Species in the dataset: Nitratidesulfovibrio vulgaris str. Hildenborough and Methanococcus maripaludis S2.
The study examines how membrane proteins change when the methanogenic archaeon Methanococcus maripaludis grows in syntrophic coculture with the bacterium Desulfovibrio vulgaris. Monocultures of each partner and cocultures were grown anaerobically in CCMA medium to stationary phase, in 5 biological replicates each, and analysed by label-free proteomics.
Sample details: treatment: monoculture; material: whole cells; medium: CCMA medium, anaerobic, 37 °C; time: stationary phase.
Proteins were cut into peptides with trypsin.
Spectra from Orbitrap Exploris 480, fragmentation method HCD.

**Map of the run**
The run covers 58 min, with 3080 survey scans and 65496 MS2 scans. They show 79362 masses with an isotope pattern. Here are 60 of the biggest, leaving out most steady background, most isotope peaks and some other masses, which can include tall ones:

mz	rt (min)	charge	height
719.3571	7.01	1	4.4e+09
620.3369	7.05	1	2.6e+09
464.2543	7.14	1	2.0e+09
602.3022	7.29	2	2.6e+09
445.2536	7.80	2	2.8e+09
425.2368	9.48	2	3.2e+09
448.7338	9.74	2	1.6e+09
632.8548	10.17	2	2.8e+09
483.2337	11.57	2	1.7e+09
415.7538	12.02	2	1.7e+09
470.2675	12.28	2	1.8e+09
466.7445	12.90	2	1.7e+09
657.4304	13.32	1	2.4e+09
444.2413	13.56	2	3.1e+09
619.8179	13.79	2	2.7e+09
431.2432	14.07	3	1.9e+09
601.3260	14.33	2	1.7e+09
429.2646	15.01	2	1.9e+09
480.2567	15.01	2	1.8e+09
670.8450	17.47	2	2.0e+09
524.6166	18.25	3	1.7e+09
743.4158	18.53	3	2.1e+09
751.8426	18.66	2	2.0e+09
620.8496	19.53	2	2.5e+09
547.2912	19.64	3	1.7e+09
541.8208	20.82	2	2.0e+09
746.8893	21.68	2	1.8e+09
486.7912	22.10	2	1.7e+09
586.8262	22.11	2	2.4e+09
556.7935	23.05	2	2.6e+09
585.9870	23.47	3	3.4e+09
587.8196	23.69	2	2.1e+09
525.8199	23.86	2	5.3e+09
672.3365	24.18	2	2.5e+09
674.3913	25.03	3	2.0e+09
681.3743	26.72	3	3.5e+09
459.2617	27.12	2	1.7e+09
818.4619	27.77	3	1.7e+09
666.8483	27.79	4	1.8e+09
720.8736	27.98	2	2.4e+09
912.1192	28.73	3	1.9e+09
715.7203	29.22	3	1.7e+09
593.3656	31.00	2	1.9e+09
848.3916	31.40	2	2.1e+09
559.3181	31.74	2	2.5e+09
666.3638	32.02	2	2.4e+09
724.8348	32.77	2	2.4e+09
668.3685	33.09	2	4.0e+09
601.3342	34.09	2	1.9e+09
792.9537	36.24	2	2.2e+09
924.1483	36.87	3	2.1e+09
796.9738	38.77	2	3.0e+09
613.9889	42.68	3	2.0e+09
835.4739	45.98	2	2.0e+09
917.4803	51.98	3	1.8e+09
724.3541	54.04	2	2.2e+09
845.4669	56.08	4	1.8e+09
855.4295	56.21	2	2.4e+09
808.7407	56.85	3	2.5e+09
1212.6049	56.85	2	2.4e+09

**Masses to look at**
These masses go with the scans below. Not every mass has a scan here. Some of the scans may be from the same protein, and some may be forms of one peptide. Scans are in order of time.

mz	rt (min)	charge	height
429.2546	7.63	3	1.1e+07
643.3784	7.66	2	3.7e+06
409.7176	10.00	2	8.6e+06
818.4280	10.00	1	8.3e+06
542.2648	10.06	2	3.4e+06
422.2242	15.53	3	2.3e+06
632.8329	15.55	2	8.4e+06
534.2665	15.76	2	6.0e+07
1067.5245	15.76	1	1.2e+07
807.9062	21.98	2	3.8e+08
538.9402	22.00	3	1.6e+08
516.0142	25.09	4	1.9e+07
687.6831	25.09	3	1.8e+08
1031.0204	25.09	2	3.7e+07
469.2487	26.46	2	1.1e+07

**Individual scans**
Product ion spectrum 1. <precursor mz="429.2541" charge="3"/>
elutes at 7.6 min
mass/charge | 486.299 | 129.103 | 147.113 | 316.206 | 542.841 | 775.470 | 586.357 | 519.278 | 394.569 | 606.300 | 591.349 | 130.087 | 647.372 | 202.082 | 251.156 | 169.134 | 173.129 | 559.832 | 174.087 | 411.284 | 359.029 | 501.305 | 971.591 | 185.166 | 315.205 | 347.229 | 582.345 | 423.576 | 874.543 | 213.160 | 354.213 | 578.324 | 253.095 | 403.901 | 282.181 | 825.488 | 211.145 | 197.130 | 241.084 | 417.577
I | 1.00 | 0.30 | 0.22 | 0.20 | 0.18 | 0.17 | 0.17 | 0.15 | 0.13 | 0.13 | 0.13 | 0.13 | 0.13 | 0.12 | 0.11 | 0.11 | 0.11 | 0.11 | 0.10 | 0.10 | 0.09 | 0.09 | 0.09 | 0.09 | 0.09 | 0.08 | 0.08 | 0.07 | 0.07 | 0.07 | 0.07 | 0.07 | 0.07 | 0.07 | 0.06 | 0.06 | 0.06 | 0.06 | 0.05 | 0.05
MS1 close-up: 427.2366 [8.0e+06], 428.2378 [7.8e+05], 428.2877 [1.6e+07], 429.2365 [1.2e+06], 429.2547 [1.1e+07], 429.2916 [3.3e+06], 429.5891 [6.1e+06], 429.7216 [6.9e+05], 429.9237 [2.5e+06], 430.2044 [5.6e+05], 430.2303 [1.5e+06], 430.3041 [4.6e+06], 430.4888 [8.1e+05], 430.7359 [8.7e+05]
Explained peaks: 147.113 y1 | 347.229 y3 | 519.278 y5 | 647.372 y6 | 775.470 y7 | 874.543 y8 | 971.591 y9 | 486.299 y9++ | 542.841 y10++ | 586.357 y11++ | 202.082 b2 | 129.103 y1-H2O | 130.087 y1-NH3 | 174.087 a2 | 423.576 precursor-NH3+++ | 169.134 internal-PV-CO | 197.130 internal-PV | 211.145 internal-LP
Proposed sequence: NSLPVKKGDTVK
Confidence: almost certain, 99%
Protein: Large ribosomal subunit protein uL24 (rpl24, Q6LXE2)

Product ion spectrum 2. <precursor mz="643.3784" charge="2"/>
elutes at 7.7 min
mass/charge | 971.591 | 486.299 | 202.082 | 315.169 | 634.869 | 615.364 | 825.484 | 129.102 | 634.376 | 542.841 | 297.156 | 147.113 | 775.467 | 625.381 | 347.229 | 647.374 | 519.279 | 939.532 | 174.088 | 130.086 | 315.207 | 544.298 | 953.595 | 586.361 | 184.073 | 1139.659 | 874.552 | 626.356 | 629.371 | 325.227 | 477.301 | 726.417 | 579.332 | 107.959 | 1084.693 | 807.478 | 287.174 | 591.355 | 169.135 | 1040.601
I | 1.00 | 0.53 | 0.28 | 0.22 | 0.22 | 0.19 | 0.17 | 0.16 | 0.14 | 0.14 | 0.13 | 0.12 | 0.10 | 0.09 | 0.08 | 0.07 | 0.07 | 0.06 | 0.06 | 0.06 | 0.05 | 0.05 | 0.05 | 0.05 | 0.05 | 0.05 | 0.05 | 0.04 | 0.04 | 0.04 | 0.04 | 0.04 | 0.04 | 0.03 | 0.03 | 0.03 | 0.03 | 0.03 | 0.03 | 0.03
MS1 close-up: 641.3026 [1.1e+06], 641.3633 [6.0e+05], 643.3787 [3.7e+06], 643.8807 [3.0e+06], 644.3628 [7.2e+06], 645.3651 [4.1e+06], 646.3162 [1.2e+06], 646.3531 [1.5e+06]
Same neutral mass as scan 1, at another charge and at about the same time. Recurring here: that scan's y5, y6, y7, y8, y9, y9++, y10++ and y11++.
Explained peaks: 147.113 y1 | 347.229 y3 | 519.279 y5 | 647.374 y6 | 775.467 y7 | 874.552 y8 | 971.591 y9 | 486.299 y9++ | 1084.693 y10 | 542.841 y10++ | 586.361 y11++ | 202.082 b2 | 315.169 b3 | 939.532 b9 | 1139.659 b11 | 129.102 y1-H2O | 130.086 y1-NH3 | 629.371 y6-H2O | 953.595 y9-H2O | 477.301 y9-H2O++ | 184.073 b2-H2O | 297.156 b3-H2O | 807.478 b8-NH3 | 174.088 a2 | 287.174 a3 | 634.376 precursor-H2O++ | 634.869 precursor-NH3++
Proposed sequence: NSLPVKKGDTVK
Confidence: almost certain, 99%
Protein: Large ribosomal subunit protein uL24 (rpl24, Q6LXE2)

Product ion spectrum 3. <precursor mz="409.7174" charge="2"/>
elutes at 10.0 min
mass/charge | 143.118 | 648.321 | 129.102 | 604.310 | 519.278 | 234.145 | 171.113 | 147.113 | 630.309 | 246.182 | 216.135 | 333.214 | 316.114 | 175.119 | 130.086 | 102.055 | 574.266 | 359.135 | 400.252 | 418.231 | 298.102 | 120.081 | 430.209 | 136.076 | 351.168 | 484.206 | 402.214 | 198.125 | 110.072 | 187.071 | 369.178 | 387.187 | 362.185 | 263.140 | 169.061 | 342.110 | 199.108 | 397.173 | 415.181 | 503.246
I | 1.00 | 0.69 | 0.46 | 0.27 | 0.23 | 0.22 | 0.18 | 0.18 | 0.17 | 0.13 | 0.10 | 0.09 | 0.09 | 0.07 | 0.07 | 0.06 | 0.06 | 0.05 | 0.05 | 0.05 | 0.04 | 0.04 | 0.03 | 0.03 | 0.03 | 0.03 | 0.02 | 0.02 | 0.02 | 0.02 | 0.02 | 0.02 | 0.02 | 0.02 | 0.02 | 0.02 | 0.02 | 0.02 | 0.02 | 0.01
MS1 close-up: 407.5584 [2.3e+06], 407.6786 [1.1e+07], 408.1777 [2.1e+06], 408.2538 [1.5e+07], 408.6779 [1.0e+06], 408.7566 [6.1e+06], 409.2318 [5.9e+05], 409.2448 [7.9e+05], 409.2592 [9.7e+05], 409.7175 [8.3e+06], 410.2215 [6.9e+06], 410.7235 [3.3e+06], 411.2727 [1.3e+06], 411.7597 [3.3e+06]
Explained peaks: 147.113 y1 | 234.145 y2 | 333.214 y3 | 519.278 y5 | 648.321 y6 | 171.113 b2 | 129.102 y1-H2O | 130.086 y1-NH3 | 216.135 y2-H2O | 630.309 y6-H2O | 143.118 a2 | 169.061 internal-EG-H2O | 187.071 internal-EG | 298.102 internal-EGE-H2O | 316.114 internal-EGE | 415.181 internal-EGEV | 102.055 imm(E)
Proposed sequence: GIEGEVSK
Confidence: highly likely, 90%
Protein: Large ribosomal subunit protein uL24 (rpl24, Q6LXE2)

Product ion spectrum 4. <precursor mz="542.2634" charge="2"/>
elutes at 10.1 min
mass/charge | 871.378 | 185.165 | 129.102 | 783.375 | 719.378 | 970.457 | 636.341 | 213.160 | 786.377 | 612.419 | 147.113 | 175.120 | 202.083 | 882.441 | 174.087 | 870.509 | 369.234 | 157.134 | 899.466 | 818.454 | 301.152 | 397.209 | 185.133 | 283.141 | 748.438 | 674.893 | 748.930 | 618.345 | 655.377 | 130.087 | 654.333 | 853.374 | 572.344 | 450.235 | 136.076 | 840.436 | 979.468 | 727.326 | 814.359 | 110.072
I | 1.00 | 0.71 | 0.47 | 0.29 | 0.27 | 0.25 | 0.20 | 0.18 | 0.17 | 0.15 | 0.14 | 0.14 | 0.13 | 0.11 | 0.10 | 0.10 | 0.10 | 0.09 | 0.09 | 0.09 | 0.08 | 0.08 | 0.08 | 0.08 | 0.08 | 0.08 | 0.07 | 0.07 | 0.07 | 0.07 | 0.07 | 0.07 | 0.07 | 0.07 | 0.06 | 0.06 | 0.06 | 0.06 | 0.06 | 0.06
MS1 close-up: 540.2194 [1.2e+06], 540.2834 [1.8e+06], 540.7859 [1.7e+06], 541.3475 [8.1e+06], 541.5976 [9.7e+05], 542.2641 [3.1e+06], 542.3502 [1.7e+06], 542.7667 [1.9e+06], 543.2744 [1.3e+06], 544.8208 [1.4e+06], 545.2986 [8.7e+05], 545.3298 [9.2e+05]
Explained peaks: 147.113 y1 | 636.341 y6 | 783.375 y7 | 882.441 y8 | 202.083 b2 | 301.152 b3 | 129.102 y1-H2O | 130.087 y1-NH3 | 572.344 y6-CH4SO | 719.378 y7-CH4SO | 283.141 b3-H2O | 174.087 a2
Proposed sequence: NSVM[+15.9949]SAM[+15.9949]LAK
Confidence: highly likely, 90%
Protein: Large ribosomal subunit protein uL24 (rpl24, Q6LXE2)

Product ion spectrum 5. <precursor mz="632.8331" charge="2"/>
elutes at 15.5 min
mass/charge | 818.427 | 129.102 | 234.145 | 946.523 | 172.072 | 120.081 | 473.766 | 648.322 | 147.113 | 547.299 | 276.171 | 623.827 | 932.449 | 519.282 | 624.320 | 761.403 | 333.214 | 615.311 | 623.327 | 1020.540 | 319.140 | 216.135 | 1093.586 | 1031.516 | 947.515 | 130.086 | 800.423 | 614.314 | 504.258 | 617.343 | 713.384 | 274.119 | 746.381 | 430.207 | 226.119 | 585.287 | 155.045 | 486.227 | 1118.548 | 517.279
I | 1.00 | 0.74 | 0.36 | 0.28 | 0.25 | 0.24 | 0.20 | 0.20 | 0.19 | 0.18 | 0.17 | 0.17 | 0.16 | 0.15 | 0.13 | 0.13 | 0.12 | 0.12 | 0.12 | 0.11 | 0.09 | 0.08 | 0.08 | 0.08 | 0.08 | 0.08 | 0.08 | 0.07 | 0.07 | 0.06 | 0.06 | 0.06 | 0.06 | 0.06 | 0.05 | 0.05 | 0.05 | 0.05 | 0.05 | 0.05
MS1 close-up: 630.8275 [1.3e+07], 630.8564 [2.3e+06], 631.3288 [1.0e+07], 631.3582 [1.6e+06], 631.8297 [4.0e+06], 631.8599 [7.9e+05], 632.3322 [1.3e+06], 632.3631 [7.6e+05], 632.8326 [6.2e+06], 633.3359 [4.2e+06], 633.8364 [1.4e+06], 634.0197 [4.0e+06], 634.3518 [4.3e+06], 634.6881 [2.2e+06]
Compared with scan 3, this peptide measures about 446.23 Da heavier. Recurring here: scan 3's y1, y2, y3, y5 and y6. Shifted by that mass: that scan's b2 to 617.343 (b6 here).
Explained peaks: 147.113 y1 | 234.145 y2 | 333.214 y3 | 519.282 y5 | 648.322 y6 | 761.403 y7 | 818.427 y8 | 946.523 y9 | 473.766 y9++ | 1093.586 y10 | 547.299 y10++ | 172.072 b2 | 319.140 b3 | 504.258 b5 | 617.343 b6 | 746.381 b7 | 932.449 b9 | 1031.516 b10 | 1118.548 b11 | 129.102 y1-H2O | 130.086 y1-NH3 | 216.135 y2-H2O | 800.423 y8-H2O | 155.045 b2-NH3 | 430.207 b4-NH3 | 623.827 precursor-H2O++ | 624.320 precursor-NH3++ | 276.171 internal-FK | 120.081 imm(F)
Proposed sequence: GNFKGIEGEVSK
Confidence: almost certain, 99%
Protein: Large ribosomal subunit protein uL24 (rpl24, Q6LXE2)

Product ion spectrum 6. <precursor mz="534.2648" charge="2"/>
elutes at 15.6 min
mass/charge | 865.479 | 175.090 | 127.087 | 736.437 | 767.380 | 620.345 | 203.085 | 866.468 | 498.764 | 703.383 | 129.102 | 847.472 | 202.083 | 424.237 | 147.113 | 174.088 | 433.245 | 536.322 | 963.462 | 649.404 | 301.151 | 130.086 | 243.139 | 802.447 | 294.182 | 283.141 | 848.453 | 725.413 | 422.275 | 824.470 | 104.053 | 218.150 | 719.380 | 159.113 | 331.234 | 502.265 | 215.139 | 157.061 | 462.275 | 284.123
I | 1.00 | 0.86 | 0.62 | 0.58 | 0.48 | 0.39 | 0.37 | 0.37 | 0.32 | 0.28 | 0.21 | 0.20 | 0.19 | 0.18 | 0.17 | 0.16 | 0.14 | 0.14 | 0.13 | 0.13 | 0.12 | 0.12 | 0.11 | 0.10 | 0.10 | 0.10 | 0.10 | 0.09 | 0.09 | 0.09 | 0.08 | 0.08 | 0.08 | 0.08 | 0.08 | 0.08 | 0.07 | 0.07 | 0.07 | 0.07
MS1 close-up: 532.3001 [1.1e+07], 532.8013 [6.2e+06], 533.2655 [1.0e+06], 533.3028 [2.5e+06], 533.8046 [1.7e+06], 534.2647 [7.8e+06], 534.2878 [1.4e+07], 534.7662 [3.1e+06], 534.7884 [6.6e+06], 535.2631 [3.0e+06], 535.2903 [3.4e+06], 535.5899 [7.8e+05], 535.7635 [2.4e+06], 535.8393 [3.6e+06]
Compared with scan 4, the neutral mass is about 16.00 Da lighter. Recurring here: that scan's b2, b3 and y1. Moved by the same mass: that scan's y6 to 620.345, y7 to 767.380.
Explained peaks: 147.113 y1 | 218.150 y2 | 331.234 y3 | 462.275 y4 | 620.345 y6 | 767.380 y7 | 202.083 b2 | 301.151 b3 | 129.102 y1-H2O | 130.086 y1-NH3 | 703.383 y7-CH4SO | 802.447 y8-CH4SO | 283.141 b3-H2O | 284.123 b3-NH3 | 174.088 a2 | 502.265 precursor-CH4SO++ | 104.053 imm(M)
Proposed sequence: NSVM[+15.9949]SAMLAK
Confidence: almost certain, 99%
Protein: Large ribosomal subunit protein uL24 (rpl24, Q6LXE2)
Probably mixed in: AMESLNKFK/2 at m/z 534.29, with 203.085 b2 | 294.182 y2 | 422.275 y3 | 536.322 y4 | 649.404 y5 | 736.437 y6 | 865.479 y7

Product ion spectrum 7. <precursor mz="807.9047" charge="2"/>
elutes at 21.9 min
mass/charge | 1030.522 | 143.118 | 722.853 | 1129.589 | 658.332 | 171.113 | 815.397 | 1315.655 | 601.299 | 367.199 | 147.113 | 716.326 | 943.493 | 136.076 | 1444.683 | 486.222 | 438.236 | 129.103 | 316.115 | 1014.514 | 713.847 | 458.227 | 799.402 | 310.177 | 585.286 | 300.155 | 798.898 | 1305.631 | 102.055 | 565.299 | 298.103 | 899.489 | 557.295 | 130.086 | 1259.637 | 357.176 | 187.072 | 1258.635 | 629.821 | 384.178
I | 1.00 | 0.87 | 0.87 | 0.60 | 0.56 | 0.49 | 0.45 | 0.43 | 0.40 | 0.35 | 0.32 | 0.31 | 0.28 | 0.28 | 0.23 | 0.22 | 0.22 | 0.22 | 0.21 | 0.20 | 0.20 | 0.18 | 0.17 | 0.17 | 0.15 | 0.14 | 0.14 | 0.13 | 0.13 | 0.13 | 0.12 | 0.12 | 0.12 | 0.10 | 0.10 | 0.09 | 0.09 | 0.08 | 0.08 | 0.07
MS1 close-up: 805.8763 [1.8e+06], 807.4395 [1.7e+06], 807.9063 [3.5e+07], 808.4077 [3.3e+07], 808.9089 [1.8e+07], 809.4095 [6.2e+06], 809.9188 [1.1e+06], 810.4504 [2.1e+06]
Against scan 3, this peptide measures about 796.37 Da heavier. Shared peaks include that scan's b2 and y1. Moved by the same mass: scan 3's y2 to 1030.522 (y9 here), y3 to 1129.589 (y10 here), y5 to 1315.655 (y12 here), y6 to 1444.683 (y13 here).
Explained peaks: 147.113 y1 | 310.177 y2 | 367.199 y3 | 438.236 y4 | 601.299 y5 | 716.326 y6 | 815.397 y7 | 943.493 y8 | 1030.522 y9 | 1129.589 y10 | 565.299 y10++ | 1258.635 y11 | 629.821 y11++ | 1315.655 y12 | 658.332 y12++ | 1444.683 y13 | 722.853 y13++ | 171.113 b2 | 300.155 b3 | 357.176 b4 | 486.222 b5 | 585.286 b6 | 899.489 b9 | 1014.514 b10 | 1305.631 b13 | 129.103 y1-H2O | 130.086 y1-NH3 | 713.847 y13-H2O++ | 143.118 a2 | 458.227 a5 | 557.295 a6 | 798.898 precursor-H2O++ | 799.402 precursor-NH3++ | 187.072 internal-EG | 298.103 internal-EGE-H2O | 316.115 internal-EGE | 102.055 imm(E) | 136.076 imm(Y) | 1259.637 y11 isotope
Proposed sequence: GIEGEVSKVDYAGYK
Confidence: almost certain, 99%
Protein: Large ribosomal subunit protein uL24 (rpl24, Q6LXE2)

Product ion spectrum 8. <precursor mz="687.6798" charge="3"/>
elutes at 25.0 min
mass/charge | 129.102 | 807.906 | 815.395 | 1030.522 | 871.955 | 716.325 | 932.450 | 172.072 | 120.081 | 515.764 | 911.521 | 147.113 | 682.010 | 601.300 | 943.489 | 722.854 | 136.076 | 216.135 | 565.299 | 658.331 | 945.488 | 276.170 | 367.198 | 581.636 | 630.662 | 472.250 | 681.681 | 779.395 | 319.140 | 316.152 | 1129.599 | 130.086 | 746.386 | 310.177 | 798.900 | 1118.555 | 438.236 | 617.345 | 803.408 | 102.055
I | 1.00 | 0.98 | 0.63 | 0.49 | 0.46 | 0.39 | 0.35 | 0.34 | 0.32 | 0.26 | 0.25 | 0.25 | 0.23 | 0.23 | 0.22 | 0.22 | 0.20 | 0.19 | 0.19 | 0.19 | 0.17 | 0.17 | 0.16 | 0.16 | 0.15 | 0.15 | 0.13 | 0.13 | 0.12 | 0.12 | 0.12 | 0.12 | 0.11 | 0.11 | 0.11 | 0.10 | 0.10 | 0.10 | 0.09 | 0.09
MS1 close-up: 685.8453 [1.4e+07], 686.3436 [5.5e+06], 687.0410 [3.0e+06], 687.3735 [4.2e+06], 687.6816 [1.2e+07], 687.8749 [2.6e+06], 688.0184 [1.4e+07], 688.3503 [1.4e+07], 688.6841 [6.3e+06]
Compared with scan 7, the neutral mass is about 446.22 Da heavier. Recurring here: that scan's y6, y7, y8, y9, y10, y10++, y12++ and y13++. Moved by the same mass: scan 7's b2 to 617.345 (b6 here), b3 to 746.386 (b7 here), b4 to 803.408 (b8 here), b5 to 932.450 (b9 here).
Explained peaks: 147.113 y1 | 310.177 y2 | 367.198 y3 | 438.236 y4 | 601.300 y5 | 716.325 y6 | 815.395 y7 | 943.489 y8 | 472.250 y8++ | 1030.522 y9 | 515.764 y9++ | 1129.599 y10 | 565.299 y10++ | 658.331 y12++ | 722.854 y13++ | 779.395 y14++ | 807.906 y15++ | 871.955 y16++ | 581.636 y16+++ | 945.488 y17++ | 630.662 y17+++ | 172.072 b2 | 319.140 b3 | 617.345 b6 | 746.386 b7 | 803.408 b8 | 932.450 b9 | 1118.555 b11 | 129.102 y1-H2O | 130.086 y1-NH3 | 798.900 y15-H2O++ | 681.681 precursor-H2O+++ | 682.010 precursor-NH3+++ | 216.135 internal-SK | 276.170 internal-FK | 316.152 internal-EVS | 102.055 imm(E) | 120.081 imm(F) | 136.076 imm(Y)
Proposed sequence: GNFKGIEGEVSKVDYAGYK
Confidence: highly likely, 90%
Protein: Large ribosomal subunit protein uL24 (rpl24, Q6LXE2)

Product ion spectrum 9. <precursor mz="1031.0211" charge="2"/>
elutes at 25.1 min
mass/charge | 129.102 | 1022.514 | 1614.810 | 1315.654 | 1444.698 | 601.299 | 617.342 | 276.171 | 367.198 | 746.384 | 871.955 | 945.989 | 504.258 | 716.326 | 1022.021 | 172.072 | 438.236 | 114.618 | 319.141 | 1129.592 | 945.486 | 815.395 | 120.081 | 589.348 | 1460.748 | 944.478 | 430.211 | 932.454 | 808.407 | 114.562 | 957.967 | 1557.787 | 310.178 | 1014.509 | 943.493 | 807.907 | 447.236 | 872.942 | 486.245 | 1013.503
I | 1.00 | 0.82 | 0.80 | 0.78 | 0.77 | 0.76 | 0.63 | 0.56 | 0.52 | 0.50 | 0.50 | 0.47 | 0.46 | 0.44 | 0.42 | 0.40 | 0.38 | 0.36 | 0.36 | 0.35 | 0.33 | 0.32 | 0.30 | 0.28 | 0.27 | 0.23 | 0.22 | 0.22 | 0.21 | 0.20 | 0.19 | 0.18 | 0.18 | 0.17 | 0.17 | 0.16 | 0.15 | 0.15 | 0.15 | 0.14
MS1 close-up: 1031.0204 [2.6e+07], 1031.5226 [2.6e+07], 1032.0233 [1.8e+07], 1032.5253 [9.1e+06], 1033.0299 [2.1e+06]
Same neutral mass as scan 8, at another charge and at about the same time. The peaks in common include that scan's y5, y6, y7, y8, y10, y15++, y16++ and y17++.
Explained peaks: 310.178 y2 | 367.198 y3 | 438.236 y4 | 601.299 y5 | 716.326 y6 | 815.395 y7 | 943.493 y8 | 1129.592 y10 | 1315.654 y12 | 1444.698 y13 | 1557.787 y14 | 1614.810 y15 | 807.907 y15++ | 871.955 y16++ | 945.486 y17++ | 172.072 b2 | 319.141 b3 | 447.236 b4 | 504.258 b5 | 617.342 b6 | 746.384 b7 | 932.454 b9 | 1460.748 b14 | 957.967 b18++ | 129.102 y1-H2O | 430.211 b4-NH3 | 486.245 b5-H2O | 1013.503 b10-H2O | 589.348 a6 | 1022.021 precursor-H2O++ | 1022.514 precursor-NH3++ | 276.171 internal-FK | 120.081 imm(F) | 808.407 y15++ isotope | 945.989 y17++ isotope | 1014.509 b10-H2O isotope
Proposed sequence: GNFKGIEGEVSKVDYAGYK
Confidence: almost certain, 99%
Protein: Large ribosomal subunit protein uL24 (rpl24, Q6LXE2)

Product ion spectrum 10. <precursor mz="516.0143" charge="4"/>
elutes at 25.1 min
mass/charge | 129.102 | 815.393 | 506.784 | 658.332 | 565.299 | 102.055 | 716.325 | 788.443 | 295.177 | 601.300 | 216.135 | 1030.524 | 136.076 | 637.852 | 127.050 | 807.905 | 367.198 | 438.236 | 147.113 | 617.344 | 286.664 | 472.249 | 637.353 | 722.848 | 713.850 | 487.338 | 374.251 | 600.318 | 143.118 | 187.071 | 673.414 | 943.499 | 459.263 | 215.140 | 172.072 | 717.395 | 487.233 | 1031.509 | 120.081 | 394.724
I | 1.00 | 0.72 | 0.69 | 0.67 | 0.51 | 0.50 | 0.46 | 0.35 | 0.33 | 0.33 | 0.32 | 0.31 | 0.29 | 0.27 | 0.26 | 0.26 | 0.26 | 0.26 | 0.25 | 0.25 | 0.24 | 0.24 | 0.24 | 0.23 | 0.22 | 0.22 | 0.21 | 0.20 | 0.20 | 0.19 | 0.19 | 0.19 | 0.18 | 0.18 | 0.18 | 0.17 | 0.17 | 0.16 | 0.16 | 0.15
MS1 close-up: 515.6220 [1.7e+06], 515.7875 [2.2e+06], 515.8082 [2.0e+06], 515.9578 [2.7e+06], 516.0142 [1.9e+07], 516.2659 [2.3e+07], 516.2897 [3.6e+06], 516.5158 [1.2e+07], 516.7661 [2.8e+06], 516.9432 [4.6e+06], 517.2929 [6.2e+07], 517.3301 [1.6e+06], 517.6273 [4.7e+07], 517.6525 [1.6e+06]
The same neutral mass as scan 9, at another charge and at about the same time. Recurring here: that scan's b6, y3, y4, y5, y6, y7, y8 and y15++.
Explained peaks: 147.113 y1 | 367.198 y3 | 438.236 y4 | 601.300 y5 | 716.325 y6 | 815.393 y7 | 943.499 y8 | 472.249 y8++ | 1030.524 y9 | 565.299 y10++ | 658.332 y12++ | 722.848 y13++ | 807.905 y15++ | 172.072 b2 | 617.344 b6 | 1031.509 b10 | 129.102 y1-H2O | 713.850 y13-H2O++ | 487.233 b5-NH3 | 600.318 b6-NH3 | 187.071 internal-EG | 216.135 internal-SK | 102.055 imm(E) | 120.081 imm(F) | 136.076 imm(Y)
Proposed sequence: GNFKGIEGEVSKVDYAGYK
Confidence: almost certain, 99%
Protein: Large ribosomal subunit protein uL24 (rpl24, Q6LXE2)
Probably mixed in: ELDWLAKR/2 at m/z 515.79, with 374.251 y3 | 487.338 y4 | 673.414 y5 | 788.443 y6

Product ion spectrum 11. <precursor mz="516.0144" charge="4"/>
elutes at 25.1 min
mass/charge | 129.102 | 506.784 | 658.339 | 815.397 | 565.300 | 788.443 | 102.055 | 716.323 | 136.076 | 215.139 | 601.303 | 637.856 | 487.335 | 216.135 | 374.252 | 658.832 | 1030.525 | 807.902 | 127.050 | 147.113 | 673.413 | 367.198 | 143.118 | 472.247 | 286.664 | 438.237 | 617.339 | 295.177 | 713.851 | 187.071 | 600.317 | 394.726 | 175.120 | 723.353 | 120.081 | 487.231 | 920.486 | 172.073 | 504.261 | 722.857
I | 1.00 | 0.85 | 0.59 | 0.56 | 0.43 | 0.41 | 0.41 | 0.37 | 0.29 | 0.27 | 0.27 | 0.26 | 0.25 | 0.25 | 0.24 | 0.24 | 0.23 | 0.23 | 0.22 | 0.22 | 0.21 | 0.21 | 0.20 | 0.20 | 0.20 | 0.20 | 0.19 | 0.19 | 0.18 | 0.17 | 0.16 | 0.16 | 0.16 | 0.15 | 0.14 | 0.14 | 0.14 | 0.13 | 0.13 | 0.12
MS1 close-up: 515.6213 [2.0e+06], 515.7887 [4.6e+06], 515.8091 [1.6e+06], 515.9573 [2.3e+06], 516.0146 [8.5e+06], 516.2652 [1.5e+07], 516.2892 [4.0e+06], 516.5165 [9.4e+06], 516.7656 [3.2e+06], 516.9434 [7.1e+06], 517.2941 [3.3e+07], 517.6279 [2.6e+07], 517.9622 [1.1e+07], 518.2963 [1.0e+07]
Same precursor as scan 10 and at about the same time. The peaks in common include that scan's y6, y7, y8++, y9, y10++, y12++, y13++ and y15++.
Explained peaks: 147.113 y1 | 367.198 y3 | 438.237 y4 | 601.303 y5 | 716.323 y6 | 815.397 y7 | 472.247 y8++ | 1030.525 y9 | 565.300 y10++ | 658.339 y12++ | 722.857 y13++ | 807.902 y15++ | 172.073 b2 | 504.261 b5 | 617.339 b6 | 129.102 y1-H2O | 713.851 y13-H2O++ | 487.231 b5-NH3 | 600.317 b6-NH3 | 187.071 internal-EG | 216.135 internal-SK | 102.055 imm(E) | 120.081 imm(F) | 136.076 imm(Y) | 723.353 y13++ isotope
Proposed sequence: GNFKGIEGEVSKVDYAGYK
Confidence: almost certain, 99%
Protein: Large ribosomal subunit protein uL24 (rpl24, Q6LXE2)
Probably mixed in: ELDWLAKR/2 at m/z 515.79, with 175.120 y1 | 374.252 y3 | 487.335 y4 | 673.413 y5 | 788.443 y6

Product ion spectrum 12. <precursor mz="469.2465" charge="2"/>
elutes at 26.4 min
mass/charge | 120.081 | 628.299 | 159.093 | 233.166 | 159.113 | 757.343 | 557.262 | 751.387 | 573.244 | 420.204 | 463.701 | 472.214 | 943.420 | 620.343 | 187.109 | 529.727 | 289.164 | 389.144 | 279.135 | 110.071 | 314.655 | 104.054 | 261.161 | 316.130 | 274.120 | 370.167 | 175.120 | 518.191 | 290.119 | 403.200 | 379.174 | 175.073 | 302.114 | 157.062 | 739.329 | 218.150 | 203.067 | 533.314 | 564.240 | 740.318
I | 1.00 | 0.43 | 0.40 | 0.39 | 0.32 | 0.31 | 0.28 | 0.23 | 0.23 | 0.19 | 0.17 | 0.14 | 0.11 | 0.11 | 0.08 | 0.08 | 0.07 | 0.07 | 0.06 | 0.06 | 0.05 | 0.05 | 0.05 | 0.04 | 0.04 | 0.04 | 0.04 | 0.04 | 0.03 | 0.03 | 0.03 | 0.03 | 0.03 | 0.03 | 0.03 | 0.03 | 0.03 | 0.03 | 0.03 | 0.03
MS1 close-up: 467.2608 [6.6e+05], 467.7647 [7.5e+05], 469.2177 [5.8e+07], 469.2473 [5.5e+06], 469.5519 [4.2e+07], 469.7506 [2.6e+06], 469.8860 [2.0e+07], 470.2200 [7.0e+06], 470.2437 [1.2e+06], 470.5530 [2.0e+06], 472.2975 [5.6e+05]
Explained peaks: 218.150 y2 | 533.314 y5 | 620.343 y6 | 751.387 y7 | 187.109 b2 | 159.113 a2 | 104.054 imm(M)
Proposed sequence: SVMSAMLAK
Confidence: more likely than not, 65%
Alternative assignments: other (less likely, 35%)
Protein: Large ribosomal subunit protein uL24 (rpl24, Q6LXE2), if the peptide is right

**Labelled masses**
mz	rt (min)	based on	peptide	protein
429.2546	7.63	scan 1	NSLPVKKGDTVK	rpl24
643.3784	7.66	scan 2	NSLPVKKGDTVK	rpl24
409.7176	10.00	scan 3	GIEGEVSK	rpl24
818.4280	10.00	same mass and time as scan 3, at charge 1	GIEGEVSK	rpl24
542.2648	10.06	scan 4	NSVM[+15.9949]SAM[+15.9949]LAK	rpl24
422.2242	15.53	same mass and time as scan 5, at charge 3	GNFKGIEGEVSK	rpl24
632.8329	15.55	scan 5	GNFKGIEGEVSK	rpl24
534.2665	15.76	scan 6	NSVM[+15.9949]SAMLAK	rpl24
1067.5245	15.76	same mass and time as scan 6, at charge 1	NSVM[+15.9949]SAMLAK	rpl24
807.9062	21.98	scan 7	GIEGEVSKVDYAGYK	rpl24
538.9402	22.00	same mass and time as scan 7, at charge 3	GIEGEVSKVDYAGYK	rpl24
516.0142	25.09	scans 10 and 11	GNFKGIEGEVSKVDYAGYK	rpl24
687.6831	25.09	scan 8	GNFKGIEGEVSKVDYAGYK	rpl24
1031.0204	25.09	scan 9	GNFKGIEGEVSKVDYAGYK	rpl24
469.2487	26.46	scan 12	SVMSAMLAK (uncertain)	rpl24, if the peptide is right

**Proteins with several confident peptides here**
- Scans 1, 2, 3, 4, 5, 6, 7, 8, 9, 10 and 11: 6 peptides of Large ribosomal subunit protein uL24 (rpl24, Q6LXE2). These scans cover residues 25-34, 43-54 and 58-76 of its 119 residues. Scan 12 may belong here too.